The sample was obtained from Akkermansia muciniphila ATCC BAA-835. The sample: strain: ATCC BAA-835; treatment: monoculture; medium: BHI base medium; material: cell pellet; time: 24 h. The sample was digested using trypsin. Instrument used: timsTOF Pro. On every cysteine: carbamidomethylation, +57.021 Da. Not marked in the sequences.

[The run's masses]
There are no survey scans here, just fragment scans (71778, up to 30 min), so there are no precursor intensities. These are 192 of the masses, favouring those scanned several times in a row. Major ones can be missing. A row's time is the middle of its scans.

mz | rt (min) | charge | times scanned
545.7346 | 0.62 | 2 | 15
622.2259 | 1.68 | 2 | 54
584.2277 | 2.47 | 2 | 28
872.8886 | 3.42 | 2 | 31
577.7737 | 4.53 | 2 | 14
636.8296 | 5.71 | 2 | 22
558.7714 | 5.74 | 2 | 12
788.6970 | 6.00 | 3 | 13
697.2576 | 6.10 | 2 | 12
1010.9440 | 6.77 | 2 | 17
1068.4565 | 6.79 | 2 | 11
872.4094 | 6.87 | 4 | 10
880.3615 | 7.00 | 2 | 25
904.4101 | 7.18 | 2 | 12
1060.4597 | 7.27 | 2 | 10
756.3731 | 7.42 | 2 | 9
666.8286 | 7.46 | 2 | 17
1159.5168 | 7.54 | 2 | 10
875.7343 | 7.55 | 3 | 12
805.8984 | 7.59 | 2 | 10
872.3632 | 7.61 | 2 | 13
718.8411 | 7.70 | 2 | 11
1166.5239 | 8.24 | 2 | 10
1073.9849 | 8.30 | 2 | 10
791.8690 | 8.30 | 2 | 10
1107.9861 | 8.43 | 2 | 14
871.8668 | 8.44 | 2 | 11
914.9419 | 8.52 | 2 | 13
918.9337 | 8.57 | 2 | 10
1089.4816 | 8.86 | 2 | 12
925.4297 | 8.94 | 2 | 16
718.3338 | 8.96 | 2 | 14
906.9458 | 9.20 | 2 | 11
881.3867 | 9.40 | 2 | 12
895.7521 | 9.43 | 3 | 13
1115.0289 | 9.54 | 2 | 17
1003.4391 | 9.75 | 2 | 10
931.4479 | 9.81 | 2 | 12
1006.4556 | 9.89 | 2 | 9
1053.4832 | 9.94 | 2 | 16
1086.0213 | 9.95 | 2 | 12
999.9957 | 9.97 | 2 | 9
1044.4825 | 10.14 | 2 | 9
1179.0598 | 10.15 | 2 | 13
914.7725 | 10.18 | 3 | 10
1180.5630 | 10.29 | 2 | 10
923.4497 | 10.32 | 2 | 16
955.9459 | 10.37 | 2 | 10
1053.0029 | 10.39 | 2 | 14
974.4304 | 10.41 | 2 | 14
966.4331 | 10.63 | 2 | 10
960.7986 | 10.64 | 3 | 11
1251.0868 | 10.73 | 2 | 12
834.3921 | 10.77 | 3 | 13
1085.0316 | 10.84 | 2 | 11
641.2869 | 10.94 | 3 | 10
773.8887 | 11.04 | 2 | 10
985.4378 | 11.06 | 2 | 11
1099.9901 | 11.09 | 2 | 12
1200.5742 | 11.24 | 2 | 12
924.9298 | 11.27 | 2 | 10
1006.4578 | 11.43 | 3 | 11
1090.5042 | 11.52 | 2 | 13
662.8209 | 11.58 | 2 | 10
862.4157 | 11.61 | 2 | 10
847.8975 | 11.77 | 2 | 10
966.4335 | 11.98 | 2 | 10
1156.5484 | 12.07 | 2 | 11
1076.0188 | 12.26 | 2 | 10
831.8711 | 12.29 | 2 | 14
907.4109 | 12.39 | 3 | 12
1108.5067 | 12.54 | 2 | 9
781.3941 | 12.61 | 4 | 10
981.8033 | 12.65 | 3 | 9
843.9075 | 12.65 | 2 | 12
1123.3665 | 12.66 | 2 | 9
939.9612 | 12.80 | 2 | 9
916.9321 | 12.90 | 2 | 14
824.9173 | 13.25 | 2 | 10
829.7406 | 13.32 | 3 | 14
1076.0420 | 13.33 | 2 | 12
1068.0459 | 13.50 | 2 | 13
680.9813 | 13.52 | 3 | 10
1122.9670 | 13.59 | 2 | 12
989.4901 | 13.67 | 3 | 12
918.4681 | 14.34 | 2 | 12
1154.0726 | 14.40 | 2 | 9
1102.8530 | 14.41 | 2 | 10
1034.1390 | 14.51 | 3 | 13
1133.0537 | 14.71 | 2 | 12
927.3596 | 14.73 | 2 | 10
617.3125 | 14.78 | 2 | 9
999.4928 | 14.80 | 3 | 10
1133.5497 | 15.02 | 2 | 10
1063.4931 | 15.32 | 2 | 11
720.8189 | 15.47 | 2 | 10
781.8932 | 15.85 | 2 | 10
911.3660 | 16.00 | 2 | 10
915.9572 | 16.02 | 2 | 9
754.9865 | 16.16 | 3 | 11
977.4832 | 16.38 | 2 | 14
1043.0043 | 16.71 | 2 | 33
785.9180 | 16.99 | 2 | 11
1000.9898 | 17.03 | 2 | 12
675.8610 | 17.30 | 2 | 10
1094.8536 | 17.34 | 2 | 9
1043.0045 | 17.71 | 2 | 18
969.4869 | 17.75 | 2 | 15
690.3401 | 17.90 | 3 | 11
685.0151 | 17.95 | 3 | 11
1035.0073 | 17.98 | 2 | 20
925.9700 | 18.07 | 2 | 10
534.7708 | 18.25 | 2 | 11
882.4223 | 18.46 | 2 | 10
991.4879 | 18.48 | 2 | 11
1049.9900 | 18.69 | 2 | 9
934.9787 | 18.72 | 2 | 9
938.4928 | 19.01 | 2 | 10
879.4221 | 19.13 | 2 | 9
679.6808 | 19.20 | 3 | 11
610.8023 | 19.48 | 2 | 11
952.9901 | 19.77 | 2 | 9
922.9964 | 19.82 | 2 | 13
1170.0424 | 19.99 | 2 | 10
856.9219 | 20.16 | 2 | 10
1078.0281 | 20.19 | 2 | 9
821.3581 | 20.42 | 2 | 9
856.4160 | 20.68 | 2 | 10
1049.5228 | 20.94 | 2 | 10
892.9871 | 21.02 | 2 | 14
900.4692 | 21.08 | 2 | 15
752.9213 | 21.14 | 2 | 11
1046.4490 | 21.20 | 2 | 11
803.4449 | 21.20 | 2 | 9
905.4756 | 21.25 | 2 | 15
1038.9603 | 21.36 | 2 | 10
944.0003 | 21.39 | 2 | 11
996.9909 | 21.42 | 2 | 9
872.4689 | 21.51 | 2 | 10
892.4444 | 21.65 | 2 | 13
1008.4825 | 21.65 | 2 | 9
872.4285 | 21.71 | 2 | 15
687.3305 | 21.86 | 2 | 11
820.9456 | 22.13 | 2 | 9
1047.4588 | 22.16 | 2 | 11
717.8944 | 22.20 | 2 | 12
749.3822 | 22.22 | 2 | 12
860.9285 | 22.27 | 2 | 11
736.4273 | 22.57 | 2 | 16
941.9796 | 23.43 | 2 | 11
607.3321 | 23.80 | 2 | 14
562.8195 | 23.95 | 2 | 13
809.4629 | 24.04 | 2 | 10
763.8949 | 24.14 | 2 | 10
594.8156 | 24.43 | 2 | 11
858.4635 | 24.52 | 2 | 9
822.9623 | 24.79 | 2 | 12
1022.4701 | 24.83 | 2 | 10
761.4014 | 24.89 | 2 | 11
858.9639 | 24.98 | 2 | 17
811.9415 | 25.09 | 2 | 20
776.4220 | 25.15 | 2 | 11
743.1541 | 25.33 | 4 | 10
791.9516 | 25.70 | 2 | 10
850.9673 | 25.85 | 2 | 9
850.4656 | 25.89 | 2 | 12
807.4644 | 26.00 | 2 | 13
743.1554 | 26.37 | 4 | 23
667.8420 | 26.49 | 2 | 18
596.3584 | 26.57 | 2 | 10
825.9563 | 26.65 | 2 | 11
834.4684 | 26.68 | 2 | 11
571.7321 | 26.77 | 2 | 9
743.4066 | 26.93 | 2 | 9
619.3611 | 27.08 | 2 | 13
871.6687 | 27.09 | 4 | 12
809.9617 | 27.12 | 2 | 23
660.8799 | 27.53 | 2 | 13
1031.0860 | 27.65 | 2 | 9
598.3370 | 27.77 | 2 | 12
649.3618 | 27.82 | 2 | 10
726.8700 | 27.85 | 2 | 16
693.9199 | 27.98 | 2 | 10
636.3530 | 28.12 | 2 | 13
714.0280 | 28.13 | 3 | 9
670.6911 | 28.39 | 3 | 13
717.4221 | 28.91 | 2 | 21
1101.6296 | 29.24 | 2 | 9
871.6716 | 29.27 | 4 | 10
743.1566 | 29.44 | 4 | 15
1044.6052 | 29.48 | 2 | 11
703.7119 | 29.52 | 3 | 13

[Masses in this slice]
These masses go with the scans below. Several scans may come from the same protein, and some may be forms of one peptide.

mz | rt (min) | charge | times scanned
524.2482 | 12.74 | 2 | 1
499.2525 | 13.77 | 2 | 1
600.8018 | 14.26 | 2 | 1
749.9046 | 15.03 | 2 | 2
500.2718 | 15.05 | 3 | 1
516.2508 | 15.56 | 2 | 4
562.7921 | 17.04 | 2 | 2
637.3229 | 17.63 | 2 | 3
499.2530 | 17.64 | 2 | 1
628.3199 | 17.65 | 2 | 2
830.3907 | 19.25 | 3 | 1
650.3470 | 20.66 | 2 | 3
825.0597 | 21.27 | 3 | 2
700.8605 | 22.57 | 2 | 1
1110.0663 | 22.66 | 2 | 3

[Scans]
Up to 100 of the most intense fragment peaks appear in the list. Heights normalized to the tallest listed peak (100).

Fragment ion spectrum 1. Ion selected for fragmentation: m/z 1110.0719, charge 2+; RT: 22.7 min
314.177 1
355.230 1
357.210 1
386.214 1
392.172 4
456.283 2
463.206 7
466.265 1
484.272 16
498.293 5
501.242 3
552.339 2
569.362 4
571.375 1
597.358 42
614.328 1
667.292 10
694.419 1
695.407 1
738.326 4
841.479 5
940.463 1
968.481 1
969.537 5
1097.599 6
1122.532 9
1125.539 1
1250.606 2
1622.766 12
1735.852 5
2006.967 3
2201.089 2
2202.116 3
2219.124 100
Best candidate: IVAAELPFQQPSSLAGFAGCR - 90%
Protein: Verru_Chthon cassette protein A (Amuc_0172, B2ULX2)
Matched peaks:
y3	392.172
y4	463.206
y6	667.292
y7	738.326
y11	1122.532
y12	1250.606
y15	1622.766
y16	1735.852
y18²⁺	968.481
y19	2006.967
b4	355.230
b5	484.272
b6	597.358
b7	694.419
b8	841.479
b9	969.537
b10	1097.599
b5-H2O	466.265
a5	456.283
a6	569.362
precursor	2219.124
int. PFQQ	501.242

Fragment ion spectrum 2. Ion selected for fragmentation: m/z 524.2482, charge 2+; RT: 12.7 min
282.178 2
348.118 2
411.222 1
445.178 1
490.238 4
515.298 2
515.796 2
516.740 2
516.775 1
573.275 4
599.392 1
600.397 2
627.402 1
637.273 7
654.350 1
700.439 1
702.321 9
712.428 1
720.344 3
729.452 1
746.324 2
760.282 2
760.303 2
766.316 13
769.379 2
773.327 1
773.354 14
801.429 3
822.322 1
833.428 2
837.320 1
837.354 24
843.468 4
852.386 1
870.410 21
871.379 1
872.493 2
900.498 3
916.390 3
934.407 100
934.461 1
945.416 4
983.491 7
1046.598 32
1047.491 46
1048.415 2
Best candidate: LPAEM[+15.9949]WER - 99%
Protein: Verru_Chthon cassette protein A (Amuc_0172, B2ULX2)
Matched peaks:
y3	490.238
y4	637.273
y5	766.316
y6	837.354
y7	934.407
b3	282.178
b4	411.222
y4-CH4SO	573.275
y5-CH4SO	702.321
y6-CH4SO	773.354
y7-CH4SO	870.410
y7-H2O	916.390
precursor	1047.491
int. AEM[+15.9949]	348.118

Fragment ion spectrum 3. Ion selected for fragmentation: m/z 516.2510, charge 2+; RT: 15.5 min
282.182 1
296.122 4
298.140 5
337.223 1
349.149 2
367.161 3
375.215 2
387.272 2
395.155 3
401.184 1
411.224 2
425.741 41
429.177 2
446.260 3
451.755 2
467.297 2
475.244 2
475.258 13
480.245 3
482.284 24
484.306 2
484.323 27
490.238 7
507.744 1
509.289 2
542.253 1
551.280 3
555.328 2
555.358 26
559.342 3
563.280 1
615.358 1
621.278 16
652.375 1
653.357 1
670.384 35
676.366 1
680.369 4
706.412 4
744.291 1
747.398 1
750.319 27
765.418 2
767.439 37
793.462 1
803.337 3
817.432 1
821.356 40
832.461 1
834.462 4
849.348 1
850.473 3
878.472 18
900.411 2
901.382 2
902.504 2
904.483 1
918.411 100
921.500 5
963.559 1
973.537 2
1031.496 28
Relative to scan 2, the neutral mass is about 15.99 Da lighter. Shared peaks include that scan's b3, b4 and y3. Moved by the same mass: scan 2's y4 to 621.278, y5 to 750.319, y6 to 821.356, y7 to 918.411.
Best candidate: LPAEMWER - 99%
Protein: Verru_Chthon cassette protein A (Amuc_0172, B2ULX2)
Matched peaks:
y3	490.238
y4	621.278
y5	750.319
y6	821.356
y7	918.411
b3	282.182
b4	411.224
y7-NH3	901.382
precursor	1031.496
int. PAE	298.140
int. PAEM	429.177

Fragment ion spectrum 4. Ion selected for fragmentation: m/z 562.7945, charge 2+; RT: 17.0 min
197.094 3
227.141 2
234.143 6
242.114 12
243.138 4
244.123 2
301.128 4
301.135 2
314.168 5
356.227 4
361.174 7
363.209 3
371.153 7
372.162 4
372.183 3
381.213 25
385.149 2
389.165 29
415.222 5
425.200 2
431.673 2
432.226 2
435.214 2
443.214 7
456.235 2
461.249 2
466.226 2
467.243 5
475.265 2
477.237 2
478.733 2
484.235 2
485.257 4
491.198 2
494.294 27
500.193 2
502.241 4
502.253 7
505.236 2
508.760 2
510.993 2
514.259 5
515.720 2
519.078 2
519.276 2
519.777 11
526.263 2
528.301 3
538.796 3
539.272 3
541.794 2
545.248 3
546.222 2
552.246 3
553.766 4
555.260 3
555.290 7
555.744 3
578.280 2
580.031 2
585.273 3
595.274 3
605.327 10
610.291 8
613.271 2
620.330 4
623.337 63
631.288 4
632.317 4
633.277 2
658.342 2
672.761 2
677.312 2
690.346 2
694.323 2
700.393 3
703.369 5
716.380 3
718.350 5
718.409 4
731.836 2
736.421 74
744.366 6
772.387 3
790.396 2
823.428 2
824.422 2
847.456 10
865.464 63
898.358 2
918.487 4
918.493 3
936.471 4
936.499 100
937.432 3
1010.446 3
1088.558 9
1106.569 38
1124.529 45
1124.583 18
Best candidate: STAEIEIFSK - 99%
Protein: Verru_Chthon cassette protein A (Amuc_0172, B2ULX2)
Matched peaks:
y2	234.143
y3	381.213
y4	494.294
y5	623.337
y6	736.421
y7	865.464
y8	936.499
y9²⁺	519.276
b4	389.165
b5	502.253
b6	631.288
b7	744.366
y5-H2O	605.327
y6-H2O	718.409
y7-H2O	847.456
y8-H2O	918.493
b3-H2O	242.114
b4-H2O	371.153
b5-H2O	484.235
a7	716.380
precursor	1124.583
int. AEI	314.168
int. AEIE	443.214
int. EIEI	485.257

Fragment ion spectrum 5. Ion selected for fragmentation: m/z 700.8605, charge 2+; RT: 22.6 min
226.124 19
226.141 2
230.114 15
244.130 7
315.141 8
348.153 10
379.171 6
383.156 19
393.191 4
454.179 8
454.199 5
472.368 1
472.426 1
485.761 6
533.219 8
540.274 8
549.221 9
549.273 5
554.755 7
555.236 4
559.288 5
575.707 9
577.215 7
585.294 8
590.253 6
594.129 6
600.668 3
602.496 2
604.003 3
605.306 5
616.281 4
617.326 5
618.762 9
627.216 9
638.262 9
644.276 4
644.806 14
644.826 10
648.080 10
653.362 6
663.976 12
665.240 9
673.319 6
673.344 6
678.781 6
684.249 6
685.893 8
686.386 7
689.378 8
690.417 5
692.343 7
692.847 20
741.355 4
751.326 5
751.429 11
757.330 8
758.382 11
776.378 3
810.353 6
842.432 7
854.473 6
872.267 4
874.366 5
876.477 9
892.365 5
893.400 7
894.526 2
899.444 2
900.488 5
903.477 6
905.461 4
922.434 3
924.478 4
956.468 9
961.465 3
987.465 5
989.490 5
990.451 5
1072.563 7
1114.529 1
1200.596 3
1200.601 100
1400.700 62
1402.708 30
Best candidate: LSPFGGPGAEQVNK - 90%
Protein: Verru_Chthon cassette protein A (Amuc_0172, B2ULX2)
Matched peaks:
y5	617.326
y8	842.432
y9	899.444
y10	956.468
y12	1200.601
b6	559.288
y2-NH3	244.130
precursor-NH3²⁺	692.343

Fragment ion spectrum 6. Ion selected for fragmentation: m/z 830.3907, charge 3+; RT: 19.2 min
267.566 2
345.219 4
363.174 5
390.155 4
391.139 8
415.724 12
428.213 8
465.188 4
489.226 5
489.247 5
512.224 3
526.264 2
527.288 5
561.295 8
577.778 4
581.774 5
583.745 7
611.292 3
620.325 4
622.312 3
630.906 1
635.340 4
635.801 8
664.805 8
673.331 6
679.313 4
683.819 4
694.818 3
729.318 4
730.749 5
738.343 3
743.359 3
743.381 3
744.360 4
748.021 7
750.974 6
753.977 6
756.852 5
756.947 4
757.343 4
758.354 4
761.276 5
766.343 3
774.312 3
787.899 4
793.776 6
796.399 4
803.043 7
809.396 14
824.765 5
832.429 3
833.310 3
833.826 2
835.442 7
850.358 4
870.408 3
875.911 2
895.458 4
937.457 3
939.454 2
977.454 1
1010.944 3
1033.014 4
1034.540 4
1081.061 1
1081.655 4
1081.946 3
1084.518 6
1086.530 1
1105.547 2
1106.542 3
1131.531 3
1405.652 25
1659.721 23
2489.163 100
Best candidate: TWQHSSPLFWGGQM[+15.9949]PTASELGR - 90%
Protein: Verru_Chthon cassette protein A (Amuc_0172, B2ULX2)
Matched peaks:
y3	345.219
y5	561.295
y8²⁺	415.724
y9	977.454
y9²⁺	489.247
y10	1105.547
y11²⁺	581.774
y13	1405.652
b8	937.457
b9	1084.518
b10²⁺	635.801
b13²⁺	756.852
b14	1659.721
y13-NH3²⁺	694.818
b12-H2O²⁺	683.819
precursor	2489.163

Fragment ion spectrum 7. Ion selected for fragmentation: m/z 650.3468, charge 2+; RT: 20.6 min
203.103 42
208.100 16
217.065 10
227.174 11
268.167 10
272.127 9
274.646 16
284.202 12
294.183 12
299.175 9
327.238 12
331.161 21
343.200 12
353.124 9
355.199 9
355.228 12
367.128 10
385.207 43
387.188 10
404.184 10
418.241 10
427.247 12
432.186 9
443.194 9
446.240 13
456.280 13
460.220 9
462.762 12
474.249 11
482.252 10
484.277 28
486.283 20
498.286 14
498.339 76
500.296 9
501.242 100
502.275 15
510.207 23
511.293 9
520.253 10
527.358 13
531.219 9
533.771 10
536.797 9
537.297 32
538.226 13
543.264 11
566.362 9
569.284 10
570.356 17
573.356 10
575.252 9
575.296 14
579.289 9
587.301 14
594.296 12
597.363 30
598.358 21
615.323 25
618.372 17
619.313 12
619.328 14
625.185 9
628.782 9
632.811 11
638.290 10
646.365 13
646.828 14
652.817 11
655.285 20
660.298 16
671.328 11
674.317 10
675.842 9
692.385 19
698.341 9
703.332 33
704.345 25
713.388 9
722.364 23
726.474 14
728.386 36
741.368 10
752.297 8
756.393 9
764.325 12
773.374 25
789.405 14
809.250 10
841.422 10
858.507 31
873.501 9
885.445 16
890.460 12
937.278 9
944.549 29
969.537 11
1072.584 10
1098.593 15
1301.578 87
Compared with scan 1, this peptide measures about 919.45 Da lighter. Recurring here: that scan's b4, b5, b6 and b9. Moved by the same mass: that scan's y12 to 331.161 (y3 here), y15 to 703.332 (y6 here).
Best candidate: IVAAELPFQQPS - 65% or something else - 35%
Protein: Verru_Chthon cassette protein A (Amuc_0172, B2ULX2), if the peptide is right
Matched peaks:
y2	203.103
y3	331.161
y6	703.332
b3	284.202
b4	355.228
b5	484.277
b6	597.363
b9	969.537
a4	327.238
a5	456.280

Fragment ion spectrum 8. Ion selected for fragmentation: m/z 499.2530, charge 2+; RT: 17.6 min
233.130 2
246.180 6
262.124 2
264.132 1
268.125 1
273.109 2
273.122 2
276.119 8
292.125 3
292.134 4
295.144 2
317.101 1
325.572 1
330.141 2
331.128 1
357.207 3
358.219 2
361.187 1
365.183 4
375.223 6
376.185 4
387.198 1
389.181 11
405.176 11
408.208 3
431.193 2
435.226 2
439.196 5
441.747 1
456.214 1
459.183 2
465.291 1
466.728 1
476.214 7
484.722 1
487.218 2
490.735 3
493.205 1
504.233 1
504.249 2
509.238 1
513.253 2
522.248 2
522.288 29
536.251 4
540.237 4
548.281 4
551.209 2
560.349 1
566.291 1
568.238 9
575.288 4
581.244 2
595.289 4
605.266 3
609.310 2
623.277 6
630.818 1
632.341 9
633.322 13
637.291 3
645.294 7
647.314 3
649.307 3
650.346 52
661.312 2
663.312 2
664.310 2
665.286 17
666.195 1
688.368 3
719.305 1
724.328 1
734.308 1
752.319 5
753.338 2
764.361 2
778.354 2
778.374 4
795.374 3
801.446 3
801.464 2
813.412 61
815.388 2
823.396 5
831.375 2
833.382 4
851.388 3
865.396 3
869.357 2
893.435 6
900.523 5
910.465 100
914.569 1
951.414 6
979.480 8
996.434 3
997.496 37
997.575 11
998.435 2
Best candidate: SPYQFEVK - 99%
Protein: Verru_Chthon cassette protein A (Amuc_0172, B2ULX2)
Matched peaks:
y2	246.180
y3	375.223
y4	522.288
y5	650.346
y6	813.412
y7	910.465
b4	476.214
b5	623.277
b6	752.319
b7	851.388
y3-H2O	357.207
y5-H2O	632.341
y5-NH3	633.322
y7-NH3	893.435
b3-H2O	330.141
b4-NH3	459.183
b5-H2O	605.266
b6-H2O	734.308
b7-H2O	833.382
a5	595.289
a6	724.328
a7	823.396
precursor-NH3²⁺	490.735
precursor	997.496
int. YQ-CO	264.132
int. YQ	292.125
int. FEV	376.185
int. PYQ	389.181
int. QFE	405.176
int. YQF	439.196
int. PYQF	536.251
int. YQFE	568.238
int. PYQFE	665.286
int. PYQFEV	764.361

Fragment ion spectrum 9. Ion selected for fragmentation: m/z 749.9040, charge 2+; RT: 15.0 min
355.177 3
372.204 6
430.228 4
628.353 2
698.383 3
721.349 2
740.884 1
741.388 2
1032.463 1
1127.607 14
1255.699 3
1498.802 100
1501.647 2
Best candidate: WGKPPVIGAYPEGK - 90%
Protein: Verru_Chthon cassette protein A (Amuc_0172, B2ULX2)
Matched peaks:
y4	430.228
y7	721.349
y11	1127.607
y12	1255.699
y12²⁺	628.353
b3	372.204
b3-NH3	355.177
precursor-NH3²⁺	741.388
precursor	1498.802

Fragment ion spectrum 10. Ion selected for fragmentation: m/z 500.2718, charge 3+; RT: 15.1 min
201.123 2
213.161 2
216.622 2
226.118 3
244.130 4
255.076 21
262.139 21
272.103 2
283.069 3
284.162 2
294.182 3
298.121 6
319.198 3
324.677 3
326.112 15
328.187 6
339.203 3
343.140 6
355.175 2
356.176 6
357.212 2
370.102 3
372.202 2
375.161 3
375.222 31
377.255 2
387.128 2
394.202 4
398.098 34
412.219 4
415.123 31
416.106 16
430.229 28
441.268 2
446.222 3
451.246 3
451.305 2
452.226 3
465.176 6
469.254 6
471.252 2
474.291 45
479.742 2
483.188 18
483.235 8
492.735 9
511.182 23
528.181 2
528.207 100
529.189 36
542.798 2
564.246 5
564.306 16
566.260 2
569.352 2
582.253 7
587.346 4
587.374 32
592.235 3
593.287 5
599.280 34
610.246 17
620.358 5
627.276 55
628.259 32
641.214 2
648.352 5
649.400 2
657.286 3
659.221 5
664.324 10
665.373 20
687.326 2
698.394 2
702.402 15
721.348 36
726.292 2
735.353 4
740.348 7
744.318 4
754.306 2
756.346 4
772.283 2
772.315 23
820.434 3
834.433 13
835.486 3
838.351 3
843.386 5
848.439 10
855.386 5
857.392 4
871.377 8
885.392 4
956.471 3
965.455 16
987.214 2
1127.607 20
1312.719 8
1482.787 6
Same neutral mass as scan 9, in a different charge state and at about the same time. The peaks in common include that scan's b3, y4, y7 and y11.
Best candidate: WGKPPVIGAYPEGK - 99%
Protein: Verru_Chthon cassette protein A (Amuc_0172, B2ULX2)
Matched peaks:
y4	430.229
y5	593.287
y6	664.324
y7	721.348
y8	834.433
y11	1127.607
y11²⁺	564.306
y13	1312.719
b3	372.202
b4	469.254
b6	665.373
b8	835.486
y4-H2O	412.219
b3-NH3	355.175
b4-H2O	451.246
b4-NH3	452.226
b6-NH3²⁺	324.677

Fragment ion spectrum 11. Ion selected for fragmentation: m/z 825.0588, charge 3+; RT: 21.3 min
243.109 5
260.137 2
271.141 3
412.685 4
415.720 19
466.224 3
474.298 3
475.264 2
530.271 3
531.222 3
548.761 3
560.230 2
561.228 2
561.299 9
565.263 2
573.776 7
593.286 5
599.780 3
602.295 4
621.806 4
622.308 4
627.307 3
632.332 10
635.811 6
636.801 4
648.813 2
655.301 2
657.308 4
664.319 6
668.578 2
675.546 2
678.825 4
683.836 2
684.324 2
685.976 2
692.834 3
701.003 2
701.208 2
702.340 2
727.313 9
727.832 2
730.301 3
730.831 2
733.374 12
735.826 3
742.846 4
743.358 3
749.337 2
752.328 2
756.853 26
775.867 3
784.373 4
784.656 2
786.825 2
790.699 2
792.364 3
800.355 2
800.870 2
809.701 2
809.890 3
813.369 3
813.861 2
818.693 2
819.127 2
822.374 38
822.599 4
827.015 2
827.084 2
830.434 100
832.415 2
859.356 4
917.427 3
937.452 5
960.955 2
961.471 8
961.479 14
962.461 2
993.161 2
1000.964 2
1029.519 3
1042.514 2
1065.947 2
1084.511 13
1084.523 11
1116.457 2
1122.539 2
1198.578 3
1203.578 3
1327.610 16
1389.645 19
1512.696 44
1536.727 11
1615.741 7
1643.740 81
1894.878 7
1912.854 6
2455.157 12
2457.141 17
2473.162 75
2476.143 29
Compared with scan 6, this peptide measures about 16.00 Da lighter. Recurring here: scan 6's b8, b9, b10²⁺, b13²⁺, y5 and y8²⁺. Shifted by that mass, divided by the ion's charge: scan 6's b14 to 1643.740, y9 to 961.479, y11²⁺ to 573.776, y13 to 1389.645.
Best candidate: TWQHSSPLFWGGQMPTASELGR - 99%
Protein: Verru_Chthon cassette protein A (Amuc_0172, B2ULX2)
Matched peaks:
y5	561.299
y6	632.332
y7	733.374
y8	830.434
y8²⁺	415.720
y9	961.479
y11²⁺	573.776
y12	1203.578
y12²⁺	602.295
y13	1389.645
y14	1536.727
y18²⁺	960.955
b6	727.313
b7²⁺	412.685
b8	937.452
b9	1084.523
b10²⁺	635.811
b11	1327.610
b11²⁺	664.319
b12²⁺	692.834
b13	1512.696
b13²⁺	756.853
b14	1643.740
b14²⁺	822.374
b17	1912.854
y11-NH3²⁺	565.263
y12-H2O²⁺	593.286
b11-H2O²⁺	655.301
b12-NH3²⁺	684.324
b14-H2O²⁺	813.369
b14-NH3²⁺	813.861
b17-H2O	1894.878
a2	260.137
a14	1615.741
precursor	2473.162
int. GGQ	243.109

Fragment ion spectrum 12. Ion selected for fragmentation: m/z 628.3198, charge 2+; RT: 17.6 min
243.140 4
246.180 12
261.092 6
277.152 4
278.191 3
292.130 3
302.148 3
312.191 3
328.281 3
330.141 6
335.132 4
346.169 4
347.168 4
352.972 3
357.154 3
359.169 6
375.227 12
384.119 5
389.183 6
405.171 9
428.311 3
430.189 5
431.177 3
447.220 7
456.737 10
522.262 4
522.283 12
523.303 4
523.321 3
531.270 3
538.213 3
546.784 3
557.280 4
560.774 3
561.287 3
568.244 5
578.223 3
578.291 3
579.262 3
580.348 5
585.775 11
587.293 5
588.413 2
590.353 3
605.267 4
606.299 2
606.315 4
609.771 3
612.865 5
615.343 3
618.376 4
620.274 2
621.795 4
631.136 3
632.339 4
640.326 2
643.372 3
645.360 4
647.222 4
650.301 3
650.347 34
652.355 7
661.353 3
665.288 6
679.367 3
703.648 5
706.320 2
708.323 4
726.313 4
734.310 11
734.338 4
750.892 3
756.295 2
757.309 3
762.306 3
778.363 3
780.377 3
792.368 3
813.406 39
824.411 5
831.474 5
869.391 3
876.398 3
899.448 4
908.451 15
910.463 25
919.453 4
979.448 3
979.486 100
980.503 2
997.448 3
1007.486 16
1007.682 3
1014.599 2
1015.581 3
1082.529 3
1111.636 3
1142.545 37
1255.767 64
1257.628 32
Relative to scan 8, the neutral mass is about 258.13 Da heavier. Shared peaks include that scan's y2, y3, y4, y5, y6 and y7. Shifted by that mass: that scan's b4 to 734.338 (b6 here).
Best candidate: LYS[-18.0106]PYQFEVK - 90%
Protein: Verru_Chthon cassette protein A (Amuc_0172, B2ULX2)
Matched peaks:
y2	246.180
y3	375.227
y4	522.283
y5	650.347
y6	813.406
y7	910.463
y8	979.486
y9	1142.545
b2	277.152
b3	346.169
b5	606.299
b6	734.338
y5-H2O	632.339
y7-NH3²⁺	447.220
a5	578.291
int. YS[-18.0106]P	330.141
int. PYQ	389.183
int. PYQFE	665.288

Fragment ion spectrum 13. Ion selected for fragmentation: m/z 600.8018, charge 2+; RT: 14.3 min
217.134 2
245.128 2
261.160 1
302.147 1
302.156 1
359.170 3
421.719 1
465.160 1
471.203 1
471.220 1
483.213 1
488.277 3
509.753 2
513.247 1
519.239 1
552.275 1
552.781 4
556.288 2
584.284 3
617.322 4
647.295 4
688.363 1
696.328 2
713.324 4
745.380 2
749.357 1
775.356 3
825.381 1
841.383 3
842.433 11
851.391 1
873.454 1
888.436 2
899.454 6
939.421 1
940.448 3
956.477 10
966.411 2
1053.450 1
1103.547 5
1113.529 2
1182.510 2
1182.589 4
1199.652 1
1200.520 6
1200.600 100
Relative to scan 5, the neutral mass is about 200.12 Da lighter. The peaks in common include scan 5's y5, y8, y9 and y10. Shifted by that mass: scan 5's b6 to 359.170 (b4 here).
Best candidate: PFGGPGAEQVNK - 99%
Protein: Verru_Chthon cassette protein A (Amuc_0172, B2ULX2)
Matched peaks:
y4	488.277
y5	617.322
y6	688.363
y7	745.380
y8	842.433
y8²⁺	421.719
y9	899.454
y10	956.477
y11	1103.547
y11²⁺	552.275
b2	245.128
b3	302.147
b4	359.170
b6	513.247
b7	584.284
b8	713.324
b9	841.383
b10	940.448
a2	217.134
a7	556.288
precursor	1200.600
int. EQVN	471.220

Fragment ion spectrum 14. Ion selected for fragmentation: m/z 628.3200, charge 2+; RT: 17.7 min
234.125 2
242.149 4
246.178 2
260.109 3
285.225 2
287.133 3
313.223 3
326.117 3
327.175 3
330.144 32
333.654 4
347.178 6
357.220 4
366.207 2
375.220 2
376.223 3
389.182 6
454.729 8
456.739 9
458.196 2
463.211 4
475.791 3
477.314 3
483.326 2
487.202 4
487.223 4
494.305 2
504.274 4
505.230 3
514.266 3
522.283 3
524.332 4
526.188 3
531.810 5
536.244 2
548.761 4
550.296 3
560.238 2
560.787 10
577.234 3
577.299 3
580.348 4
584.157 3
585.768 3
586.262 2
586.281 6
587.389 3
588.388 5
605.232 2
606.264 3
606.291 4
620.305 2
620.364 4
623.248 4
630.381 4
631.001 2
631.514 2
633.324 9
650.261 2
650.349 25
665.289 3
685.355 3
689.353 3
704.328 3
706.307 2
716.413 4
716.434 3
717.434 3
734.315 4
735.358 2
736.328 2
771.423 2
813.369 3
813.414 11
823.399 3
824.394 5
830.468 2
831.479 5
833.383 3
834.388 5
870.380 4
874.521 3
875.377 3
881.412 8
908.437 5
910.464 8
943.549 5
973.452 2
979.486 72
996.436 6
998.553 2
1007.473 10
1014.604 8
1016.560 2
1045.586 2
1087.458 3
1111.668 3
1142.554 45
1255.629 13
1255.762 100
Same precursor as scan 12 and at about the same time. Shared peaks include that scan's y2, y3, y4, y5, y6, y7, y8 and y9.
Best candidate: LYS[-18.0106]PYQFEVK - 90%
Protein: Verru_Chthon cassette protein A (Amuc_0172, B2ULX2)
Matched peaks:
y2	246.178
y3	375.220
y4	522.283
y5	650.349
y6	813.414
y7	910.464
y8	979.486
y9	1142.554
b5	606.291
b7	881.412
y3-H2O	357.220
y4-H2O	504.274
y5-NH3	633.324
precursor	1255.629
int. YS[-18.0106]P	330.144
int. PYQ	389.182
int. PYQFE	665.289

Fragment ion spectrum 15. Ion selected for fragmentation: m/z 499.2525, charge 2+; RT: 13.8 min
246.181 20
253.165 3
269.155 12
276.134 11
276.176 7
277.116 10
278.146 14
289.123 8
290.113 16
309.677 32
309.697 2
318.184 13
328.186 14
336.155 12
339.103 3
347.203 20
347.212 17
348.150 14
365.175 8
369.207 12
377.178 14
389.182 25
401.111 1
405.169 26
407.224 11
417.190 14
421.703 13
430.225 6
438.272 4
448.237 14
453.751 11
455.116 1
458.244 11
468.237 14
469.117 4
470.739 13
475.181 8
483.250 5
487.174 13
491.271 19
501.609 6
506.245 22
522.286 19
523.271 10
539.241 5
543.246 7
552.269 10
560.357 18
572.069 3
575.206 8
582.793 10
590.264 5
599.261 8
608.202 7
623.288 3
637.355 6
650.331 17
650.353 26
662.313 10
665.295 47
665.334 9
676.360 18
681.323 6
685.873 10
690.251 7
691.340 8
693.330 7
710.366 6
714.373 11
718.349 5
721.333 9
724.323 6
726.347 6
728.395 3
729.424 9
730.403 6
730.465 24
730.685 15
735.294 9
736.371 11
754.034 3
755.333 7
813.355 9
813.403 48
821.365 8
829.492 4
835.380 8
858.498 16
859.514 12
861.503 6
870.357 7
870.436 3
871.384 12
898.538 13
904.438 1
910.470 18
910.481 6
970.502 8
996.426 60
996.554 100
The same precursor as scan 8, but 4 min earlier. Recurring here: that scan's b5, y2, y4, y5, y6 and y7.
Best candidate: SPYQFEVK - 80% or something else - 20%
Protein: Verru_Chthon cassette protein A (Amuc_0172, B2ULX2), if the peptide is right
Matched peaks:
y2	246.181
y4	522.286
y5	650.353
y6	813.403
y7	910.470
b3	348.150
b5	623.288
b6-NH3	735.294

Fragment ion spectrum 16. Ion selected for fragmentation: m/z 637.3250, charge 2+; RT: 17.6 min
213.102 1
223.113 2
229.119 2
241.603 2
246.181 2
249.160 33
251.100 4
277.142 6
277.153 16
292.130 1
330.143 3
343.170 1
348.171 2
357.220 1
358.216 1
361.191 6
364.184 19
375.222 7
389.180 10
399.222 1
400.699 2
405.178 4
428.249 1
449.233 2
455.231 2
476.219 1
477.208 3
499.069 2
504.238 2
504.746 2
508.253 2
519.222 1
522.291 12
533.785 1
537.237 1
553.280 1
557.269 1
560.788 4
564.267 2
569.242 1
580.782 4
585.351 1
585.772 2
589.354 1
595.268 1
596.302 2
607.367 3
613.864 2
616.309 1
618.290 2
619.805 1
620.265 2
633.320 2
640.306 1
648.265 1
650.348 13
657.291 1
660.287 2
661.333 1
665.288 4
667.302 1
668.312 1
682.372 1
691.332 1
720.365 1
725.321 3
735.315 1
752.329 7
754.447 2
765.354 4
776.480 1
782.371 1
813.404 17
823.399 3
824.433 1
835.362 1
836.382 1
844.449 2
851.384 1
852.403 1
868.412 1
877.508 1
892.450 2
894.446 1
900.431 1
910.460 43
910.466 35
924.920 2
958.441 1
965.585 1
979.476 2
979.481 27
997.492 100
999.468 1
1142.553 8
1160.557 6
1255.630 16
Against scan 14, the neutral mass is about 18.01 Da heavier. Recurring here: scan 14's y2, y3, y4, y5, y6 and y7. Moved by the same mass: scan 14's y8 to 997.492, y9 to 1160.557.
Best candidate: LYSPYQFEVK - 99%
Protein: Verru_Chthon cassette protein A (Amuc_0172, B2ULX2)
Matched peaks:
y2	246.181
y3	375.222
y4	522.291
y5	650.348
y6	813.404
y7	910.466
y8	997.492
y9	1160.557
y9²⁺	580.782
b2	277.153
b3	364.184
y5-NH3	633.320
y7-H2O	892.450
y8-H2O	979.481
y9-H2O	1142.553
a2	249.160
int. EV	229.119
int. YS	251.100
int. YQ	292.130
int. PYQ	389.180
int. QFE	405.178
int. PYQFE	665.288

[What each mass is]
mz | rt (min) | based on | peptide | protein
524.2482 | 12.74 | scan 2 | LPAEM[+15.9949]WER | Verru_Chthon cassette protein A (B2ULX2)
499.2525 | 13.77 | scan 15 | SPYQFEVK (uncertain) | Verru_Chthon cassette protein A (B2ULX2), if the peptide is right
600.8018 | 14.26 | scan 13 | PFGGPGAEQVNK | Verru_Chthon cassette protein A (B2ULX2)
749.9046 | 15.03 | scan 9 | WGKPPVIGAYPEGK | Verru_Chthon cassette protein A (B2ULX2)
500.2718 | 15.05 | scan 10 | WGKPPVIGAYPEGK | Verru_Chthon cassette protein A (B2ULX2)
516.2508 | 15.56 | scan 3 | LPAEMWER | Verru_Chthon cassette protein A (B2ULX2)
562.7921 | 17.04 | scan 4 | STAEIEIFSK | Verru_Chthon cassette protein A (B2ULX2)
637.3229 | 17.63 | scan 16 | LYSPYQFEVK | Verru_Chthon cassette protein A (B2ULX2)
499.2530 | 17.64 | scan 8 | SPYQFEVK | Verru_Chthon cassette protein A (B2ULX2)
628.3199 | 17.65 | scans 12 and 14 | LYS[-18.0106]PYQFEVK | Verru_Chthon cassette protein A (B2ULX2)
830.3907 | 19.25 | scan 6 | TWQHSSPLFWGGQM[+15.9949]PTASELGR | Verru_Chthon cassette protein A (B2ULX2)
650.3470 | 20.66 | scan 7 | IVAAELPFQQPS (uncertain) | Verru_Chthon cassette protein A (B2ULX2), if the peptide is right
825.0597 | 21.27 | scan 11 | TWQHSSPLFWGGQMPTASELGR | Verru_Chthon cassette protein A (B2ULX2)
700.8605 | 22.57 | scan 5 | LSPFGGPGAEQVNK | Verru_Chthon cassette protein A (B2ULX2)
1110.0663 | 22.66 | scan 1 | IVAAELPFQQPSSLAGFAGCR | Verru_Chthon cassette protein A (B2ULX2)

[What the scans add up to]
- Scans 1, 2, 3, 4, 5, 6, 8, 9, 10, 11, 12, 13, 14 and 16: 9 peptides of Verru_Chthon cassette protein A (Amuc_0172, B2ULX2). These scans cover residues 698-707, 730-737, 770-783, 789-820 and 842-876 of its 1299 residues. Scans 7 and 15 may belong here too.